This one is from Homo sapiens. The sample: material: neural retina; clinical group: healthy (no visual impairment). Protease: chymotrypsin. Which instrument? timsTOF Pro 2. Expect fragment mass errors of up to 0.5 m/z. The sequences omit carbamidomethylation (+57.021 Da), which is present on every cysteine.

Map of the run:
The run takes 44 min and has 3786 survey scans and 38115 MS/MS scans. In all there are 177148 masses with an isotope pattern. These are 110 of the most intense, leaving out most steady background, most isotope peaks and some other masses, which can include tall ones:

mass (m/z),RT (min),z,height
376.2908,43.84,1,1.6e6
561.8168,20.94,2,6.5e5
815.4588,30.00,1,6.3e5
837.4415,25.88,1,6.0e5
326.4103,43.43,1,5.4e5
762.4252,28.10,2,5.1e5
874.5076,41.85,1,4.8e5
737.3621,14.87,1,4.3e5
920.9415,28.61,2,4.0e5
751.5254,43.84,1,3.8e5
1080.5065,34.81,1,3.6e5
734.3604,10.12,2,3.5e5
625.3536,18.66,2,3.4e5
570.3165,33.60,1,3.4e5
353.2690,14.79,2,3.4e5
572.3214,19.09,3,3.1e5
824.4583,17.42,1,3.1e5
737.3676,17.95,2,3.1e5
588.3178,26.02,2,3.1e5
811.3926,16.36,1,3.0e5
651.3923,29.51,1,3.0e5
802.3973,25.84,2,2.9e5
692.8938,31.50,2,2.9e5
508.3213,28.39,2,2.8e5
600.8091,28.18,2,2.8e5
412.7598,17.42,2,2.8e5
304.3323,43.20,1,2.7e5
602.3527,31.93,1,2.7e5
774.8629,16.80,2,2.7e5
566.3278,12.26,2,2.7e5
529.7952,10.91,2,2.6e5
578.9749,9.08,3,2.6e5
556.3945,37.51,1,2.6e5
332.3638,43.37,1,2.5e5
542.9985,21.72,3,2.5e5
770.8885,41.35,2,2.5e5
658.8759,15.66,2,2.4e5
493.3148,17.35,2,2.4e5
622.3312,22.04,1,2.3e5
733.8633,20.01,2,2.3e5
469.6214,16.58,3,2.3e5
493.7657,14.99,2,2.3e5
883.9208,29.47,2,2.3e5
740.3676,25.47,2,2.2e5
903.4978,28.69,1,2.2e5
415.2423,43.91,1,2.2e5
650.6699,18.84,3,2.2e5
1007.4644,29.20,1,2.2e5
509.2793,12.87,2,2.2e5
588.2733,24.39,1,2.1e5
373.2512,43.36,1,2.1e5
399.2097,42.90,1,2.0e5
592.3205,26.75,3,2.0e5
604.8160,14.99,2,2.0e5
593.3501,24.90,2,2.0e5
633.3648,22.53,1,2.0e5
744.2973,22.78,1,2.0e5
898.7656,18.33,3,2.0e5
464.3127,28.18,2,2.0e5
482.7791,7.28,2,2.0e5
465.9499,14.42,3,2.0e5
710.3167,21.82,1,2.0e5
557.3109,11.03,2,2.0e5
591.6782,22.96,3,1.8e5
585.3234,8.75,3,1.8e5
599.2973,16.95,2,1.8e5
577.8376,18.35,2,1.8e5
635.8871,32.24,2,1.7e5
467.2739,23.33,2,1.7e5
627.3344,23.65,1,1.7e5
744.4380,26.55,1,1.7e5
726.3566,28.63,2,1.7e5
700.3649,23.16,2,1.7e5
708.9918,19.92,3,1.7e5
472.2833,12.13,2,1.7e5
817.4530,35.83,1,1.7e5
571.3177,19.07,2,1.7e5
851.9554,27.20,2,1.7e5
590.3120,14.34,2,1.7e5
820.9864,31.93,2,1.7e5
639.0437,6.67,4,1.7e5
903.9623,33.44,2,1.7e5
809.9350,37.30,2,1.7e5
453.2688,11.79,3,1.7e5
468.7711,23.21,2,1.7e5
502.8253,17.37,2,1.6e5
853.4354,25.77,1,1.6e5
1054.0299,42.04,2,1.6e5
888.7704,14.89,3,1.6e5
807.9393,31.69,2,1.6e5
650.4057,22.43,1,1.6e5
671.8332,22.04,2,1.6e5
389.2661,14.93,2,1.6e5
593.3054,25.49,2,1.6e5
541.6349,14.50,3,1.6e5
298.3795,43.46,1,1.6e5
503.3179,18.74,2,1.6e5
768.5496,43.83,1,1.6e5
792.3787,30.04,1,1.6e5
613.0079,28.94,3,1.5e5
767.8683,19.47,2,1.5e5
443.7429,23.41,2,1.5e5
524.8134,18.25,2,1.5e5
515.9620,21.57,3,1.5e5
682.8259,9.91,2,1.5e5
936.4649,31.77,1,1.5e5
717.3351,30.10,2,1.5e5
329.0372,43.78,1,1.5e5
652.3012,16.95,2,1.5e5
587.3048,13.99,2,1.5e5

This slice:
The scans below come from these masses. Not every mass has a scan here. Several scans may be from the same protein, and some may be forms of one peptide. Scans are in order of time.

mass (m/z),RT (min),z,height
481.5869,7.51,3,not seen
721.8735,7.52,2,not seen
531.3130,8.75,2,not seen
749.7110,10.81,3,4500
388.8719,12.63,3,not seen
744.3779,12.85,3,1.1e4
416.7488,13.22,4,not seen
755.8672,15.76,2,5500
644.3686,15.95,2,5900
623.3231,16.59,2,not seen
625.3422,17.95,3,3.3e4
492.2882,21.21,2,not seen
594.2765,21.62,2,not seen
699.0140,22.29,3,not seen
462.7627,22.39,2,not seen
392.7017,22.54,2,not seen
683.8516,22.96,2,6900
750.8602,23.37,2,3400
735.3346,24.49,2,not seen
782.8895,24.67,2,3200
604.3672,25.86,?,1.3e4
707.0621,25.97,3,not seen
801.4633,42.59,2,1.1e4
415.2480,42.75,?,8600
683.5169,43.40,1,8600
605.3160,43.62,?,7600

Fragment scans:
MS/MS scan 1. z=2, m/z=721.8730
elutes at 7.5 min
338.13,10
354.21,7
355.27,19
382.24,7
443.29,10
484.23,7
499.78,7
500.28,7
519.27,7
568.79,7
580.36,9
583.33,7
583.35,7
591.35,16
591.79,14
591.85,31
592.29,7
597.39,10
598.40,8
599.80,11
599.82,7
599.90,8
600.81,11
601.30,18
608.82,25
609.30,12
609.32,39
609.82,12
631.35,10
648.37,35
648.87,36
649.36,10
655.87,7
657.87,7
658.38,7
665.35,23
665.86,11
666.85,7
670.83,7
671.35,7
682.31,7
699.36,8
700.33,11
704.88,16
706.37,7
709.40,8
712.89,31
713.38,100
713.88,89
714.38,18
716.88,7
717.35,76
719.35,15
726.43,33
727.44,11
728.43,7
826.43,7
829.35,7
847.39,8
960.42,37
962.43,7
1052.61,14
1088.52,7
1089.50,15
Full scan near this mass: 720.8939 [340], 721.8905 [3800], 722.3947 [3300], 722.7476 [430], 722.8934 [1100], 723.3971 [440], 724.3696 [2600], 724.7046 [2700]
Annotated peaks: b3-17 = 338.13 | b3 = 355.27 | y4 = 519.27 | b5-17 = 580.36 | b10(2+) = 591.35 | b5 = 597.39 | y10-18(2+) = 599.80 | y10(2+) = 608.82 | b11(2+) = 648.37 | y11(2+) = 665.35 | y6-18 = 699.36 | y6-17 = 700.33 | b6-17 = 709.40 | precursor-18(2+) = 712.89 | y6 = 717.35 | b6 = 726.43 | b6 iso1 = 727.44 | y7-17 = 829.35 | y8 = 960.42 | b9 = 1052.61 | y9 = 1088.52
Interpretation: LIQKNEPTKENE
Estimated confidence: 99%
Protein: Heme-binding protein 2 (HEBP2, Q9Y5Z4)

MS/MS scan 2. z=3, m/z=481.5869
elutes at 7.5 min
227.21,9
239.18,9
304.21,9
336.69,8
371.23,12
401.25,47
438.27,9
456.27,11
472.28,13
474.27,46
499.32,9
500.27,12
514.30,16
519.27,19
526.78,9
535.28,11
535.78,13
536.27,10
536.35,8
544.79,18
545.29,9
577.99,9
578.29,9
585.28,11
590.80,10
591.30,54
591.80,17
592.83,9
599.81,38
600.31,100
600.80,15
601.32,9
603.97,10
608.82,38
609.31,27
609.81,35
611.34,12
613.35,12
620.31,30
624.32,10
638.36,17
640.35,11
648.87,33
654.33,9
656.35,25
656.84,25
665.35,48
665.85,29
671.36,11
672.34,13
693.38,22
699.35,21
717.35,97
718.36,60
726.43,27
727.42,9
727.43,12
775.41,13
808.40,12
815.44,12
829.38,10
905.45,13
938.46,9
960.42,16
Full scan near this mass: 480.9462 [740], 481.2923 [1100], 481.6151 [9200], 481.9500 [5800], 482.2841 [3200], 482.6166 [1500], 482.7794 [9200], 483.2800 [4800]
Same neutral mass as scan 1, in a different charge state and at about the same time. Recurring here: scan 1's b6, b10(2+), y4, y6, y8, y10(2+) and y11(2+).
Annotated peaks: b2 = 227.21 | y4 = 519.27 | b9(2+) = 526.78 | y9(2+) = 544.79 | b10(2+) = 591.30 | y10(2+) = 608.82 | y5 = 620.31 | y11(2+) = 665.35 | y6 = 717.35 | b6 = 726.43 | b6 iso1 = 727.42 | y8 = 960.42
Interpretation: LIQKNEPTKENE
Estimated confidence: 99%
Protein: Heme-binding protein 2 (HEBP2, Q9Y5Z4)

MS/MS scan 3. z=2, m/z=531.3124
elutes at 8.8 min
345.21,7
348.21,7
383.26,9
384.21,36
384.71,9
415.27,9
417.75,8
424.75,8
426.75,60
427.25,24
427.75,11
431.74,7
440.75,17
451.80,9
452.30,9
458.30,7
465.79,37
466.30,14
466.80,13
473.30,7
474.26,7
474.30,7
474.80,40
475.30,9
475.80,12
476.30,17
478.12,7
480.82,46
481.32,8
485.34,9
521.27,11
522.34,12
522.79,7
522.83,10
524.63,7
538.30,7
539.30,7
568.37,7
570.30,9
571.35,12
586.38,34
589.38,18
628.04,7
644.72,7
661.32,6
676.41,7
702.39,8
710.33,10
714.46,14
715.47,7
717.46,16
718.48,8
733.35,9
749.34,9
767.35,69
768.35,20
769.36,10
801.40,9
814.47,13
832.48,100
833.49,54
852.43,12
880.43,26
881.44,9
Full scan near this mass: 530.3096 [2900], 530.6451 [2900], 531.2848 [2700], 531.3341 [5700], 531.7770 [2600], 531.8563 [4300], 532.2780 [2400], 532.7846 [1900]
Annotated peaks: b3 = 345.21 | y3 = 348.21 | y4-18 = 458.30 | b8(2+) = 465.79 | b4 = 473.30 | y4 = 476.30 | y8(2+) = 480.82 | precursor-18(2+) = 522.34 | b5-18 = 568.37 | y5-18 = 571.35 | b5 = 586.38 | y5 = 589.38 | b6 = 714.46 | b6 iso1 = 715.47 | y6 = 717.46 | y6 iso1 = 718.48 | b7 = 801.40 | y7-18 = 814.47 | y7 = 832.48 | y7 iso1 = 833.49
Interpretation: TKDKLKSEL
Estimated confidence: 99%
Protein: Lamina-associated polypeptide 2, isoform alpha (TMPO, P42166)

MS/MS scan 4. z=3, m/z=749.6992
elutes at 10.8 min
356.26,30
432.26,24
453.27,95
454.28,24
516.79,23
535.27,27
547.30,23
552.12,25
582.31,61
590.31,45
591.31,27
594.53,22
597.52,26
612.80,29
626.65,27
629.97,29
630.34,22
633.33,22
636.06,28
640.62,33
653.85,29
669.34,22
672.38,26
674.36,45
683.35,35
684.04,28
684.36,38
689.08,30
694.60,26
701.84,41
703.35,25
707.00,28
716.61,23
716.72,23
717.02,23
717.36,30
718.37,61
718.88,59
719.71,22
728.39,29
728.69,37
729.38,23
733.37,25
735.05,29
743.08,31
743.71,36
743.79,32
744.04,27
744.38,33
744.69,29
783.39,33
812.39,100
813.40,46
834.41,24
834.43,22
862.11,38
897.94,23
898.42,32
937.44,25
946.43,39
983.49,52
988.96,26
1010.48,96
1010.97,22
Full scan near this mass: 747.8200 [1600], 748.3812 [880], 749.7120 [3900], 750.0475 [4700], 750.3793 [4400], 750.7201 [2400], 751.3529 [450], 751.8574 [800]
Annotated peaks: y3 or b3 = 356.26 | y4 = 453.27 | y4 iso1 = 454.28 | y10(2+) = 535.27 | y5 = 582.31 | b11(2+) = 633.33 | y18(3+) = 674.36 | y6 = 683.35 | b13(2+) = 718.37 | b6 = 733.37 | precursor-18(3+) = 743.71 | y7 = 812.39 | y7 iso1 = 813.40 | b16(2+) = 898.42 | y17(2+) or b17(2+) = 946.43 | y18(2+) = 1010.48
Interpretation: VQKM(+15.99)ETKTESSGIETEPTVH
Estimated confidence: 99%
Protein: Band 4.1-like protein 3 (EPB41L3, Q9Y2J2)

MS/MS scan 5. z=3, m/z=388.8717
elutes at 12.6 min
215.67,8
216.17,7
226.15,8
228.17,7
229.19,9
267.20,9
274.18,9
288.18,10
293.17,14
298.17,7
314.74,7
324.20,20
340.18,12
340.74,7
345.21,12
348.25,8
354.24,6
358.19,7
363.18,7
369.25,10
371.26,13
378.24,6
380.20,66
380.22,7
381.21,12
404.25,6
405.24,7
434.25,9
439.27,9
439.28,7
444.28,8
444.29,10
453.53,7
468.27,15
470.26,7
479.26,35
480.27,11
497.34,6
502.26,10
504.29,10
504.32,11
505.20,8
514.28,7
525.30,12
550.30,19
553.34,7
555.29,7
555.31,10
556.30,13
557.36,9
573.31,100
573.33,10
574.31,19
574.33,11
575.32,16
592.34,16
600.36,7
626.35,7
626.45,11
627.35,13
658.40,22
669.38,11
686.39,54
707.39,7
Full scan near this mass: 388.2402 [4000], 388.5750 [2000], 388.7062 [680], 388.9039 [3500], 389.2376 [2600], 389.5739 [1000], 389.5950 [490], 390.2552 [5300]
Annotated peaks: b2 = 216.17 | y2 = 293.17 | b3 = 345.21 | y3 = 380.20 | y4 = 479.26 | y4 iso1 = 480.27 | b5-18 = 555.31 | b5 = 573.31 | y5 = 592.34 | b6 = 686.39 | y6 = 707.39
Interpretation: SKELDLVSHH
Estimated confidence: 99%
Protein: Nucleobindin-2 (NUCB2, P80303)

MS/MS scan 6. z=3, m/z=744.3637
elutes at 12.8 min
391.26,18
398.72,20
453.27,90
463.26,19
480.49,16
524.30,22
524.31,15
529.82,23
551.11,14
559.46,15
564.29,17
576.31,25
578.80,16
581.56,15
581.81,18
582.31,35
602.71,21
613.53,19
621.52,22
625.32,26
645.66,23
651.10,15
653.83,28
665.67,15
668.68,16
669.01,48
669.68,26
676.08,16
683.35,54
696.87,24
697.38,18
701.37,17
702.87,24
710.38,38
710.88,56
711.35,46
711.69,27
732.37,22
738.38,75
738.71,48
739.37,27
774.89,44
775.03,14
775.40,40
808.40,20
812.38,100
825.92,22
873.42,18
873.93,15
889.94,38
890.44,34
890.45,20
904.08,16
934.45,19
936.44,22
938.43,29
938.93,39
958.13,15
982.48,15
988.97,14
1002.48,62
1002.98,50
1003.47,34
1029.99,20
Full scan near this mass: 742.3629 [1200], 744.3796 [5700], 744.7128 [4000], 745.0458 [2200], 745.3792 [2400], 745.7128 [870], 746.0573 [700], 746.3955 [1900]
Against scan 4, the neutral mass is about 16.01 Da lighter. Recurring here: scan 4's y4, y5, y6 and y7. Shifted by that mass, divided by the ion's charge: scan 4's b11(2+) to 625.32, b13(2+) to 710.38, b16(2+) to 889.94, y18(2+) to 1002.48, y18(3+) to 669.01.
Annotated peaks: y4 = 453.27 | y5-18 = 564.29 | y11(2+) = 578.80 | b10(2+) = 581.81 | y5 = 582.31 | b11(2+) = 625.32 | y18(3+) = 669.01 | y6 = 683.35 | b13(2+) = 710.38 | precursor-18(3+) = 738.38 | b14(2+) = 774.89 | y15(2+) = 808.40 | y7 = 812.38 | b16(2+) = 889.94 | y17(2+) or b17(2+) = 938.43 | y9 = 982.48 | b18(2+) = 988.97 | y18(2+) = 1002.48
Interpretation: VQKMETKTESSGIETEPTVH
Estimated confidence: 99%
Protein: Band 4.1-like protein 3 (EPB41L3, Q9Y2J2)

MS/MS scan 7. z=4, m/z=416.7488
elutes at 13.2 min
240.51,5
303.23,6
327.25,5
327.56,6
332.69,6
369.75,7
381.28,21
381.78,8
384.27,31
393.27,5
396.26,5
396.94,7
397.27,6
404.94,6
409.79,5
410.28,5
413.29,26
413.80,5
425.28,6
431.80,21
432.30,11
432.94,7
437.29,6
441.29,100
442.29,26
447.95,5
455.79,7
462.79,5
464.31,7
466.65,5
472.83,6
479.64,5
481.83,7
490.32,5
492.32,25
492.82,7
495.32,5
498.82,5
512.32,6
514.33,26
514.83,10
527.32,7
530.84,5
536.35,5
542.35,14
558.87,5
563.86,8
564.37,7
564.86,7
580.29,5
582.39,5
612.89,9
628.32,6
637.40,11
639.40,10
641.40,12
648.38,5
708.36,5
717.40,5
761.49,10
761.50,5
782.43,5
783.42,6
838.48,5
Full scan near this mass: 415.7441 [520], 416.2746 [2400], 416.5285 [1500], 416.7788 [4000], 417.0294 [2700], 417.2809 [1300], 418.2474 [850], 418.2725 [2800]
Annotated peaks: b3 = 327.25 | b4 = 384.27 | a5 = 413.29 | b5 = 441.29 | b5 iso1 = 442.29 | y9(2+) = 514.33 | y10(2+) = 563.86 | b7 or b13(2+) = 637.40
Interpretation: RVAGGPVTPRKGPPKF
Estimated confidence: 98%
Protein: Retinal rod rhodopsin-sensitive cGMP 3',5'-cyclic phosphodiesterase subunit gamma (PDE6G, P18545)

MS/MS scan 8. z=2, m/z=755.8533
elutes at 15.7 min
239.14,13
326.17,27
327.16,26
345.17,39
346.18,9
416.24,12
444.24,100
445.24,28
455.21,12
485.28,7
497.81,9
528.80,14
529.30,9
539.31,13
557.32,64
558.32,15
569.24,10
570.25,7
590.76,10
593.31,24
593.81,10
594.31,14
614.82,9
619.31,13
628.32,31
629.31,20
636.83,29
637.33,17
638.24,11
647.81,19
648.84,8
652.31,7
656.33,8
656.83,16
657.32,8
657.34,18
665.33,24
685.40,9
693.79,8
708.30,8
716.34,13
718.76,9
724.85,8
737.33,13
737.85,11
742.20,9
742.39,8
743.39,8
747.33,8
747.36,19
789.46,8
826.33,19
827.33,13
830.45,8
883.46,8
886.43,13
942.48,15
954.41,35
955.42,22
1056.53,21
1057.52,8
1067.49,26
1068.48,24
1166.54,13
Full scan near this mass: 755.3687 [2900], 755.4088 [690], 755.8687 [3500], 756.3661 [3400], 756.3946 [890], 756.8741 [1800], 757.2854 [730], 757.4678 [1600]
Annotated peaks: y2 = 239.14 | y3 = 326.17 | b3 = 345.17 | a4 = 416.24 | b4 = 444.24 | b4 iso1 = 445.24 | y4 = 455.21 | a5 = 529.30 | b5-18 = 539.31 | b5 = 557.32 | b5 iso1 = 558.32 | y5 = 569.24 | y11(2+) = 647.81 | b6 = 685.40 | y7 = 826.33 | b8 = 942.48 | y8 = 954.41 | y8 iso1 = 955.42 | b9 = 1056.53 | b9 iso1 = 1057.52 | y9 = 1067.49 | y10 = 1166.54
Interpretation: DTQVIKQENESGY
Estimated confidence: 99%
Protein: Heterogeneous nuclear ribonucleoprotein U-like protein 1 (HNRNPUL1, Q9BUJ2)

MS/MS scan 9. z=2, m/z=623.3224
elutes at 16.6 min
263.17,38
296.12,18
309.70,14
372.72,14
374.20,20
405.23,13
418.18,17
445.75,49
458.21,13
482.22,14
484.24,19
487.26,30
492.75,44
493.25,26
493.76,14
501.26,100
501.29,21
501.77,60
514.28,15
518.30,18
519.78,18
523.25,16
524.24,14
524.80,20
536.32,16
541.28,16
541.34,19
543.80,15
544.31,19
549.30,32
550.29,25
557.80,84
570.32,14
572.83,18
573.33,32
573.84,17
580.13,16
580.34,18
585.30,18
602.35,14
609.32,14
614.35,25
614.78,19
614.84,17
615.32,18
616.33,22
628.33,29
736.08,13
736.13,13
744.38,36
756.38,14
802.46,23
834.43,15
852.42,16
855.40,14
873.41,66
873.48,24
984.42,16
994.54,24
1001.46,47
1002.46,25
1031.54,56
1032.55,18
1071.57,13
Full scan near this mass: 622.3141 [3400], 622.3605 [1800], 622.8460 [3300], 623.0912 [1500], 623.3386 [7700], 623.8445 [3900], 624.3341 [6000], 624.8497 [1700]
Annotated peaks: b4 = 374.20 | b5-18 or y4-18 = 484.24 | y8(2+) or b9(2+) = 501.26 | y9(2+) = 536.32 | b10(2+) = 557.80 | precursor-18(2+) = 614.35 | b6 = 616.33 | y6 = 744.38 | b8-18 = 855.40 | b8 = 873.41 | b9-17 = 984.42 | b9 = 1001.46 | b9 iso1 = 1002.46 | y9 = 1071.57
Interpretation: SSAQKNQEQLL
Estimated confidence: 99%
Protein: Heme-binding protein 2 (HEBP2, Q9Y5Z4)

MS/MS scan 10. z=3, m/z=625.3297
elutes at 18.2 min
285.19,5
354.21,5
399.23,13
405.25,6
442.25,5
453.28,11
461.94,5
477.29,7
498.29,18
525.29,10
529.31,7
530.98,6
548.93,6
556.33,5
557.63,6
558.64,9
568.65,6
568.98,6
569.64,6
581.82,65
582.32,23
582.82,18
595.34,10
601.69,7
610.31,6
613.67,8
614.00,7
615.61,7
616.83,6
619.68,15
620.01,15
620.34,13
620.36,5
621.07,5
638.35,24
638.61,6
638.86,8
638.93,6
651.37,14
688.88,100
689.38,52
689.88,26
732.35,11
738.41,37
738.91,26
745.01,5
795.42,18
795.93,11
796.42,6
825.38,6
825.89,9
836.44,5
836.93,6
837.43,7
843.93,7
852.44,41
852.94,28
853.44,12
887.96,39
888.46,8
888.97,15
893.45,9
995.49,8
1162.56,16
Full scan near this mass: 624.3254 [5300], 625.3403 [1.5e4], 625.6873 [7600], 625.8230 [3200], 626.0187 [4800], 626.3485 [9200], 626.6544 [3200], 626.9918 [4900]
Annotated peaks: b3 = 285.19 | b4 = 399.23 | b5 = 498.29 | y10(2+) = 581.82 | precursor-18(3+) = 619.68 | y11(2+) = 638.35 | y12(2+) = 688.88 | y13(2+) = 738.41 | y14(2+) = 795.42 | y15(2+) = 852.44 | y16(2+) = 887.96 | y10 = 1162.56
Interpretation: VANNVTLPAGEQRKDVY
Estimated confidence: 90%
Protein: Lamina-associated polypeptide 2, isoform alpha (TMPO, P42166)

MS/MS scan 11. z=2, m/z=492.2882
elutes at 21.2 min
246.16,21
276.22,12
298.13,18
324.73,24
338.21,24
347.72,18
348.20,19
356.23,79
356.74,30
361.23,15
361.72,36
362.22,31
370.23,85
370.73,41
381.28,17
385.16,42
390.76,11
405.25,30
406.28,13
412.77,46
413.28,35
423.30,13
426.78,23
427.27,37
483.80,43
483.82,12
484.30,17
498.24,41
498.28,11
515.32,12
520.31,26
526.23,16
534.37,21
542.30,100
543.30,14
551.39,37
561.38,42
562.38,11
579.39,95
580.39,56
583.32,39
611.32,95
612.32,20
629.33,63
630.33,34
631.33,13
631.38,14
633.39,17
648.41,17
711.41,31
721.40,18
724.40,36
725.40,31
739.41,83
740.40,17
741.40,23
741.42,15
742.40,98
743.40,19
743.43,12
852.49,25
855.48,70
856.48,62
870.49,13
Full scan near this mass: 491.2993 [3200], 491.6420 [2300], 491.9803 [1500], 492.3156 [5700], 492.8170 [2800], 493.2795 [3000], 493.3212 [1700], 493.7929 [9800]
Annotated peaks: b3-17 = 338.21 | y3 = 405.25 | y4 = 542.30 | y4 iso1 = 543.30 | b5-18 = 561.38 | b5 = 579.39 | y5 = 629.33 | y5 iso1 = 630.33 | b6-18 = 721.40 | b6 = 739.41 | b6 iso1 = 740.40 | y6 = 742.40 | y6 iso1 = 743.40 | b7 = 852.49 | y7 = 855.48
Interpretation: KLLSHCLL
Estimated confidence: 99%
Protein: Hemoglobin subunit alpha (HBA1, P69905) (or a close relative)

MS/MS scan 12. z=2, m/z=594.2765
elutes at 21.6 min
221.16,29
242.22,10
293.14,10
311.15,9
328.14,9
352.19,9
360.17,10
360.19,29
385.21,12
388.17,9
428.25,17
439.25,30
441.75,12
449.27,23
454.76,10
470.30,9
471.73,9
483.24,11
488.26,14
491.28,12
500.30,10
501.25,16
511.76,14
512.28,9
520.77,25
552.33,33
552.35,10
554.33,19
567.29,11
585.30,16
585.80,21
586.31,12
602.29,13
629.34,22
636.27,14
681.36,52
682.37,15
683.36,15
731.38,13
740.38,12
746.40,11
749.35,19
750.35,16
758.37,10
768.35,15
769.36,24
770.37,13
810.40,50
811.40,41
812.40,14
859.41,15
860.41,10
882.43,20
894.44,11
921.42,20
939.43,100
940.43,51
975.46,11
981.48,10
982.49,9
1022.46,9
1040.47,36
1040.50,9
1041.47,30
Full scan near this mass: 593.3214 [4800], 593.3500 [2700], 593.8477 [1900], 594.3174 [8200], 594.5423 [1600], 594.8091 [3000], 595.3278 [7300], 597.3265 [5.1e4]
Annotated peaks: a2 = 221.16 | y2-18 = 293.14 | y2 = 311.15 | b3-18 = 360.19 | y3 = 439.25 | y7(2+) = 470.30 | y8(2+) = 520.77 | y4 = 552.33 | precursor-18(2+) = 585.30 | b5 = 636.27 | y5 = 681.36 | y5 iso1 = 682.37 | b6-18 = 731.38 | b6 = 749.35 | y6 = 810.40 | b7-18 = 859.41 | y7-18 = 921.42 | y7 = 939.43 | y7 iso1 = 940.43 | y8-18 = 1022.46 | y8 = 1040.47
Interpretation: FTEEELKEY
Estimated confidence: 99%
Protein: Nucleobindin-2 (NUCB2, P80303)

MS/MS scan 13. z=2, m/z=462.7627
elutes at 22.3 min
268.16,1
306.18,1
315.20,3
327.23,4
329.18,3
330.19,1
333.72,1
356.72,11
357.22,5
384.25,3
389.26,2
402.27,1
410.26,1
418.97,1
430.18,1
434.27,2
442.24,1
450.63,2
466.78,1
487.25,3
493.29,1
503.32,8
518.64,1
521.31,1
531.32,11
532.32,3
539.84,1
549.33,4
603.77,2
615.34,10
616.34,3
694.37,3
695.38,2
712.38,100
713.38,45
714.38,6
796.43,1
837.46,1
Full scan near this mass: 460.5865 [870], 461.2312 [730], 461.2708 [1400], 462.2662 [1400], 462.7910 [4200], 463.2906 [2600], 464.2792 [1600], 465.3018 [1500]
Annotated peaks: y2 = 329.18 | y6(2+) = 356.72 | y4 = 487.25 | y5 = 615.34 | y5 iso1 = 616.34 | y6-18 = 694.37 | y6 = 712.38 | y6 iso1 = 713.38
Interpretation: VIPKTGFY
Estimated confidence: 99%
Protein: Matrin-3 (MATR3, P43243)

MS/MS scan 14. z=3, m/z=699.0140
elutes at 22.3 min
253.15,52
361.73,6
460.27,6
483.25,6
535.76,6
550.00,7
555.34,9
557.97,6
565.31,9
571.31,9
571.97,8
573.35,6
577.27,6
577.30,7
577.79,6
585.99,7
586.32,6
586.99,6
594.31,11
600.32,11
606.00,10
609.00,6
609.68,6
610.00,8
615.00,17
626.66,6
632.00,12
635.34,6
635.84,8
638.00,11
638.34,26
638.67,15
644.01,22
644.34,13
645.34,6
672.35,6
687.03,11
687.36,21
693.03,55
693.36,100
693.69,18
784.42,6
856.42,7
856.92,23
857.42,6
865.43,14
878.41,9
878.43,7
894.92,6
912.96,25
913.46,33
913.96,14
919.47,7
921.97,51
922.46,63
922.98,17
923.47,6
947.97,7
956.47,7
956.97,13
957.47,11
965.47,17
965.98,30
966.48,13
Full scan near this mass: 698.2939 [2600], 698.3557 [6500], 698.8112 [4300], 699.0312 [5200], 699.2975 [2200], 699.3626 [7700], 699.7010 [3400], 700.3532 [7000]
Annotated peaks: y2 = 253.15 | b4 = 483.25 | b9(2+) = 535.76 | b10(2+) = 586.32 | y11(2+) = 600.32 | b11(2+) = 635.84 | b17(3+) = 644.34 | precursor-18(3+) = 693.36 | b15(2+) = 865.43 | b7-18 = 878.41 | b16-18(2+) = 912.96 | y16(2+) = 919.47 | b16(2+) = 922.46 | b17(2+) = 965.98
Interpretation: EQKPHFESSTVKTETISF
Estimated confidence: 99%
Protein: Band 4.1-like protein 3 (EPB41L3, Q9Y2J2)

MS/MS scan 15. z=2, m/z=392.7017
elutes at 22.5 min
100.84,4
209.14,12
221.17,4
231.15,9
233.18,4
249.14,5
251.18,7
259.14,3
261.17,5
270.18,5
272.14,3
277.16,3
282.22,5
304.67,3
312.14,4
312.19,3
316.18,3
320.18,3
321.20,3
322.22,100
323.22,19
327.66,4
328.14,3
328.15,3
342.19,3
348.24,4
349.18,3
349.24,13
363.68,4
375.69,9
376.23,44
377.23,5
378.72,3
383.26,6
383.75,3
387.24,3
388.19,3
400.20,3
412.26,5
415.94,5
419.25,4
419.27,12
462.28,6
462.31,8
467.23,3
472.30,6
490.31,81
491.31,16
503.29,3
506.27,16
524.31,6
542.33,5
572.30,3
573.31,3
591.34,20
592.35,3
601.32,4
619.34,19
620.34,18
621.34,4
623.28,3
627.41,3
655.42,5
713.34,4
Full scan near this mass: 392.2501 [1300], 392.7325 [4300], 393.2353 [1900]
Annotated peaks: b2 = 209.14 | y2-18 = 277.16 | b3 = 322.22 | b4 = 419.27 | b5-18 = 472.30 | b5 = 490.31 | b5 iso1 = 491.31 | a6 = 591.34 | b6-18 = 601.32 | b6 = 619.34 | y6 = 713.34
Interpretation: AHLPAEF
Estimated confidence: 99%
Protein: Hemoglobin subunit alpha (HBA1, P69905) (or a close relative)

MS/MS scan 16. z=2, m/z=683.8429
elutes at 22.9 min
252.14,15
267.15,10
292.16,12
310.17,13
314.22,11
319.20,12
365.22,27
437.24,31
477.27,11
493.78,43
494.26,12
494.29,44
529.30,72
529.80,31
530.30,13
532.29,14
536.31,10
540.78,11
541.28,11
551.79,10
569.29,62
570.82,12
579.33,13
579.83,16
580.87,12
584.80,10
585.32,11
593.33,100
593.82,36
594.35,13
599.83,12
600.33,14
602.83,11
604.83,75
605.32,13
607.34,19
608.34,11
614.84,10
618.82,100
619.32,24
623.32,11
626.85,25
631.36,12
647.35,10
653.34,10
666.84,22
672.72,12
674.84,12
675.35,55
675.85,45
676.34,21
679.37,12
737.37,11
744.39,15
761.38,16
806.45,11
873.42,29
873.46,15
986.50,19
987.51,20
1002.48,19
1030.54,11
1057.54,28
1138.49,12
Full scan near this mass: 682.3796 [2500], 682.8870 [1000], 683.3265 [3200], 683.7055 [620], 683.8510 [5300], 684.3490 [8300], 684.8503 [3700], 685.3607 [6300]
Annotated peaks: b2 = 252.14 | y2-18 = 292.16 | y2 = 310.17 | b3 = 365.22 | y7(2+) or b7(2+) = 437.24 | y4-17 or b4-17 = 477.27 | b8(2+) = 493.78 | y4 = 494.29 | b9(2+) = 529.30 | a5 = 579.33 | b10(2+) = 593.33 | y5-18 = 605.32 | b5 = 607.34 | y5 = 623.32 | y10(2+) = 626.85 | precursor-18(2+) = 674.84 | b6 = 744.39 | y7 or b7 = 873.42 | b8 = 986.50 | y8 = 1002.48 | b9 = 1057.54
Interpretation: NHLELHELAQY
Estimated confidence: 99%
Protein: Retinal rod rhodopsin-sensitive cGMP 3',5'-cyclic phosphodiesterase subunit gamma (PDE6G, P18545)

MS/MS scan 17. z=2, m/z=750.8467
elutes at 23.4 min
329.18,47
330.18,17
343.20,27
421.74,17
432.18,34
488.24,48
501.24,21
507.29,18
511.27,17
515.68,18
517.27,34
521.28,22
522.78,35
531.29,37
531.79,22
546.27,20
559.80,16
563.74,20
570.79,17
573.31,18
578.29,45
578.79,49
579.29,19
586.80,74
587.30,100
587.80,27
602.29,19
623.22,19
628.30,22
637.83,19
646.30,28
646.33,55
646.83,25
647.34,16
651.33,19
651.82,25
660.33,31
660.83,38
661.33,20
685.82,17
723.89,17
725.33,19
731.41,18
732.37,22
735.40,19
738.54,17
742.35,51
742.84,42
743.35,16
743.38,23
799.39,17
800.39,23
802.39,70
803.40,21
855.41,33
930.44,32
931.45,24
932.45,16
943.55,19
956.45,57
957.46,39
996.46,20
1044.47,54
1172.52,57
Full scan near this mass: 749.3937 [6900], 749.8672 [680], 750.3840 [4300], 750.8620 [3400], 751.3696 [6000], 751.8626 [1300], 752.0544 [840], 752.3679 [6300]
Annotated peaks: y2 = 329.18 | b4 = 432.18 | a5 = 517.27 | b9(2+) = 522.78 | b10(2+) = 586.80 | b6-18 = 628.30 | b6 = 646.33 | b11(2+) = 660.33 | b7 = 802.39 | b7 iso1 = 803.40 | y6 = 855.41 | b8 = 930.44 | b8 iso1 = 931.45 | y7 = 956.45 | y7 iso1 = 957.46 | b9 = 1044.47 | b10 = 1172.52
Interpretation: AMDNITRQNQFY
Estimated confidence: 99%
Protein: Heterogeneous nuclear ribonucleoprotein U-like protein 1 (HNRNPUL1, Q9BUJ2)

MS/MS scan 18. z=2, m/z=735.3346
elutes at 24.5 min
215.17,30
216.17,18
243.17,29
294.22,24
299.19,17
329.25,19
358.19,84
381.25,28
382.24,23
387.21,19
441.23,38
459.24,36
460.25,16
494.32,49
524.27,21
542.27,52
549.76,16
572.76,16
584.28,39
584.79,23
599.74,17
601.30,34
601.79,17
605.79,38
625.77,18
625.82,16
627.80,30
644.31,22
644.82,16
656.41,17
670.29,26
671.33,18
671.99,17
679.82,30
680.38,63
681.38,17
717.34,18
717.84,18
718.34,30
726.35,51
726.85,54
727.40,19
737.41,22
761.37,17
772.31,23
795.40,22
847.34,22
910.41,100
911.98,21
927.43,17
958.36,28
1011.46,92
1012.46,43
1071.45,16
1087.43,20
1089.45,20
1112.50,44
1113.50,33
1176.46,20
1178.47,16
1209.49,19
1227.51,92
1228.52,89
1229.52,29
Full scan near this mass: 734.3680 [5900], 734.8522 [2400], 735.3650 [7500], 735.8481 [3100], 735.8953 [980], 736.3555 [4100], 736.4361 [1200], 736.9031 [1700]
Annotated peaks: a2 = 215.17 | b2 = 243.17 | y2 = 294.22 | b3 = 358.19 | y3 = 381.25 | b4-18 = 441.23 | b4 = 459.24 | y4 = 494.32 | b5-18 = 542.27 | y6 = 680.38 | y6 iso1 = 681.38 | precursor-18(2+) = 726.35 | b7-18 = 772.31 | y7 = 795.40 | b8 = 847.34 | y8 = 910.41 | b9-18 = 958.36 | y9 = 1011.46 | y9 iso1 = 1012.46 | b10-18 = 1071.45 | b10 = 1089.45 | y10 = 1112.50 | y10 iso1 = 1113.50 | b11 = 1176.46 | y11-18 = 1209.49 | y11 = 1227.51 | y11 iso1 = 1228.52
Interpretation: LEDTTDDGELSKF
Estimated confidence: 99%
Protein: Septin-4 (SEPTIN4, O43236)

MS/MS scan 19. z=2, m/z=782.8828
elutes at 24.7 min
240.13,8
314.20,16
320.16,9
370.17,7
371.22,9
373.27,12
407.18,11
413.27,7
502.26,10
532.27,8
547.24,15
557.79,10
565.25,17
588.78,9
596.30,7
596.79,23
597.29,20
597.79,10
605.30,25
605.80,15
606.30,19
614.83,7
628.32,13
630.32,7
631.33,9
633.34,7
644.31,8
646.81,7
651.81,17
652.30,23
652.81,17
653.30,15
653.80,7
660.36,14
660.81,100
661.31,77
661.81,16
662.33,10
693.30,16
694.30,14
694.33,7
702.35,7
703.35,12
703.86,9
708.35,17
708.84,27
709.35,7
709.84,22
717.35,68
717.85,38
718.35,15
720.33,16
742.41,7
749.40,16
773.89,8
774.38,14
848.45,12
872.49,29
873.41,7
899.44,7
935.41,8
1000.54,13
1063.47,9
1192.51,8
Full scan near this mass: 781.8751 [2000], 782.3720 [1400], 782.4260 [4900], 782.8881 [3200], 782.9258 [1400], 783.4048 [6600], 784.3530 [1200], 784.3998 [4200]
Against scan 9, the neutral mass is about 319.12 Da heavier. Moved by the same mass, divided by the ion's charge: scan 9's b4 to 693.30 (b7 here), b6 to 935.41 (b9 here), b8 to 1192.51 (b11 here), b10(2+) to 717.35 (b13(2+) here).
Annotated peaks: b3 = 320.16 | y3 = 373.27 | b4 = 407.18 | y4 = 502.26 | b10(2+) = 532.27 | b6-18 = 547.24 | b6 = 565.25 | y5 = 630.32 | b12(2+) = 660.81 | b7 = 693.30 | b13(2+) = 717.35 | precursor-18(2+) = 773.89 | y7 = 872.49 | y7 iso1 = 873.41 | b9 = 935.41 | y8 = 1000.54 | b10 = 1063.47 | b11 = 1192.51
Interpretation: DGFSSAQKNQEQLL
Estimated confidence: 99%
Protein: Heme-binding protein 2 (HEBP2, Q9Y5Z4)

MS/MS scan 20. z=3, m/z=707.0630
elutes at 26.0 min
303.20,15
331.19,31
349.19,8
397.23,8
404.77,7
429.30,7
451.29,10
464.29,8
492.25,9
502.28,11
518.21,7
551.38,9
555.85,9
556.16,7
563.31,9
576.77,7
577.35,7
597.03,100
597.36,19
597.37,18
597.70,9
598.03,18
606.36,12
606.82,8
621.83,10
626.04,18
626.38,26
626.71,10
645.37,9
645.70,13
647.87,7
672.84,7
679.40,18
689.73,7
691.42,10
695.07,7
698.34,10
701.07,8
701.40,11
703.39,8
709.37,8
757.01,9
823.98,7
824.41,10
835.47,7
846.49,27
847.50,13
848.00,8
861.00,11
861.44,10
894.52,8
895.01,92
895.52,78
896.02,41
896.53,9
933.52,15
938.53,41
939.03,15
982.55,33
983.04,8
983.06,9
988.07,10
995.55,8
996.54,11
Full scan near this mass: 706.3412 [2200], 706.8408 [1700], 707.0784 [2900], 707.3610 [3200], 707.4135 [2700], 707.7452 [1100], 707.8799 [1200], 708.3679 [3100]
Annotated peaks: b4 = 331.19 | y4 = 451.29 | b12(2+) = 563.31 | y17(3+) = 597.03 | b13(2+) = 606.36 | b14-18(2+) = 647.87 | y6 = 679.40 | precursor-18(3+) = 701.40 | y16(2+) = 846.49 | y17(2+) = 895.01 | b19(2+) = 933.52 | y18(2+) = 938.53 | b20(2+) = 982.55 | y19(2+) = 988.07 | y9 = 995.55
Interpretation: GSVSPGGVKLEISTKEVPVVH
Estimated confidence: 99%
Protein: Band 4.1-like protein 3 (EPB41L3, Q9Y2J2)

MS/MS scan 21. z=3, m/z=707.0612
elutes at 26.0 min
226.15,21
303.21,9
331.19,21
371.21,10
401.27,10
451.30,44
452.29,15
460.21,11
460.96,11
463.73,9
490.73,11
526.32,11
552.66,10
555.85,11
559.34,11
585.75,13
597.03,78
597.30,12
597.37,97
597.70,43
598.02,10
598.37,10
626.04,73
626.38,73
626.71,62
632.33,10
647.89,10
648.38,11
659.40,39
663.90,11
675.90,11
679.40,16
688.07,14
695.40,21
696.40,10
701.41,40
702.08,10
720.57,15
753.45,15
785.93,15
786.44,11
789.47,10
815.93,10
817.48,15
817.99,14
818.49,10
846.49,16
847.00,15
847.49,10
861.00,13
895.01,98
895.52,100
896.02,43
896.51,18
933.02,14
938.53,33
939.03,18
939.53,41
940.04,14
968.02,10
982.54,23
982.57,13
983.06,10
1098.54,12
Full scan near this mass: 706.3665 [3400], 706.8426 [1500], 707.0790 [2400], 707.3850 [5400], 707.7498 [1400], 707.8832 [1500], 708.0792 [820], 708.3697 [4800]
The same precursor as scan 20 and at about the same time. The peaks in common include that scan's b4, b19(2+), b20(2+), y4, y6, y16(2+), y17(2+) and y18(2+).
Annotated peaks: b3-18 or y4(2+) = 226.15 | b4 = 331.19 | y4 = 451.30 | y4 iso1 = 452.29 | y17(3+) or b13-18(2+) = 597.30 | y18(3+) = 626.38 | y19(3+) = 659.40 | y12(2+) = 675.90 | y6 = 679.40 | precursor-18(3+) = 701.41 | y14(2+) or y7-18 = 789.47 | y15(2+) = 817.99 | y16(2+) = 846.49 | y17(2+) = 895.01 | b19(2+) = 933.02 | y18(2+) = 938.53 | b20(2+) = 982.54
Interpretation: GSVSPGGVKLEISTKEVPVVH
Estimated confidence: 99%
Protein: Band 4.1-like protein 3 (EPB41L3, Q9Y2J2)

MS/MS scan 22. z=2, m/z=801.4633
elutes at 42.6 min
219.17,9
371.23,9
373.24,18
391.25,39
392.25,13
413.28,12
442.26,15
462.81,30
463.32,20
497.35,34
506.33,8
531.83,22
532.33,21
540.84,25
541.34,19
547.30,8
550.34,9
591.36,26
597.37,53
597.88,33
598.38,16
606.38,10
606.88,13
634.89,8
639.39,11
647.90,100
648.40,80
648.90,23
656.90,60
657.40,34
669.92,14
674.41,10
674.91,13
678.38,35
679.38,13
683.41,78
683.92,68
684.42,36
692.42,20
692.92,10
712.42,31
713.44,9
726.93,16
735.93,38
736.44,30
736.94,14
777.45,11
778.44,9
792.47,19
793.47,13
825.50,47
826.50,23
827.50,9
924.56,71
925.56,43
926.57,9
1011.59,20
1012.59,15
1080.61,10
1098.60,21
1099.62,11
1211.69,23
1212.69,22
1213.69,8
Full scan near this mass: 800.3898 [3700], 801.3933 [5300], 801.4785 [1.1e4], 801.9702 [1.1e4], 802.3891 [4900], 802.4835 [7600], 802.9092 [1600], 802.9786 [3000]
Annotated peaks: y2 = 219.17 | y4-18 = 373.24 | y4 = 391.25 | y4 iso1 = 392.25 | b7(2+) = 413.28 | b8(2+) = 462.81 | b4 = 497.35 | b9(2+) = 506.33 | y6 = 591.36 | b11(2+) = 606.38 | b12(2+) = 656.90 | y7 = 678.38 | y7 iso1 = 679.38 | b13(2+) = 692.42 | b6 = 712.42 | b6 iso1 = 713.44 | y8 = 777.45 | precursor-18(2+) = 792.47 | b7 = 825.50 | b7 iso1 = 826.50 | b8 = 924.56 | b8 iso1 = 925.56 | b9 = 1011.59 | b9 iso1 = 1012.59 | b10-18 = 1080.61 | b10 = 1098.60 | b10 iso1 = 1099.62 | b11 = 1211.69 | b11 iso1 = 1212.69
Interpretation: NRLISQIVSSITASL
Estimated confidence: 99%
Protein: Tubulin alpha-1B chain (TUBA1B, P68363) (or a close relative)

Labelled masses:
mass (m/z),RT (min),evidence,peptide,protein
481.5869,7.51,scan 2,LIQKNEPTKENE,HEBP2
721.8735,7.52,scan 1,LIQKNEPTKENE,HEBP2
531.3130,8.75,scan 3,TKDKLKSEL,TMPO
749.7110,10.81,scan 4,VQKM(+15.99)ETKTESSGIETEPTVH,EPB41L3
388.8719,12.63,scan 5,SKELDLVSHH,NUCB2
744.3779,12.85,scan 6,VQKMETKTESSGIETEPTVH,EPB41L3
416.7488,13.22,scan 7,RVAGGPVTPRKGPPKF,PDE6G
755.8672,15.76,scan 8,DTQVIKQENESGY,HNRNPUL1
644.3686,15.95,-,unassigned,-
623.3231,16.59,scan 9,SSAQKNQEQLL,HEBP2
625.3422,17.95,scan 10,VANNVTLPAGEQRKDVY,TMPO
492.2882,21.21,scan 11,KLLSHCLL,HBA1 (or a close relative)
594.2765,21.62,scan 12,FTEEELKEY,NUCB2
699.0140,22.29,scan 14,EQKPHFESSTVKTETISF,EPB41L3
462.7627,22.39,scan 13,VIPKTGFY,MATR3
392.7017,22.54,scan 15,AHLPAEF,HBA1 (or a close relative)
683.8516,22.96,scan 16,NHLELHELAQY,PDE6G
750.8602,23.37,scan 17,AMDNITRQNQFY,HNRNPUL1
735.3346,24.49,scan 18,LEDTTDDGELSKF,SEPTIN4
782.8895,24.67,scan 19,DGFSSAQKNQEQLL,HEBP2
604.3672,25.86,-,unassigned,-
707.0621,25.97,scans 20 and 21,GSVSPGGVKLEISTKEVPVVH,EPB41L3
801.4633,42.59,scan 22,NRLISQIVSSITASL,TUBA1B (or a close relative)
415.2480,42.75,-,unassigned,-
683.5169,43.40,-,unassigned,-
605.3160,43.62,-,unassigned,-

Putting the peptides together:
- Scans 1, 2, 9 and 19: 3 peptides of Heme-binding protein 2 (HEBP2, Q9Y5Z4). These scans cover residues 143-156 and 194-205 of its 205 residues.
- Scans 3 and 10: 2 peptides of Lamina-associated polypeptide 2, isoform alpha (TMPO, P42166). These scans cover residues 12-37 of its 694 residues.
- Scans 4, 6, 14, 20 and 21: 3 peptides of Band 4.1-like protein 3 (EPB41L3, Q9Y2J2). These scans cover residues 823-842 and 941-979 of its 1087 residues.
- Scans 5 and 12: 2 peptides of Nucleobindin-2 (NUCB2, P80303). These scans cover residues 89-98 and 342-350 of its 420 residues.
- Scans 7 and 16: 2 peptides of Retinal rod rhodopsin-sensitive cGMP 3',5'-cyclic phosphodiesterase subunit gamma (PDE6G, P18545). These scans cover residues 15-30 and 74-84 of its 87 residues.
- Scans 8 and 17: 2 peptides of Heterogeneous nuclear ribonucleoprotein U-like protein 1 (HNRNPUL1, Q9BUJ2). These scans cover residues 100-124 of its 856 residues.
- Scans 11 and 15: 2 peptides of Hemoglobin subunit alpha (HBA1, P69905). These scans cover residues 100-107 and 112-118 of its 142 residues. 1 of the peptides could also come from a close relative.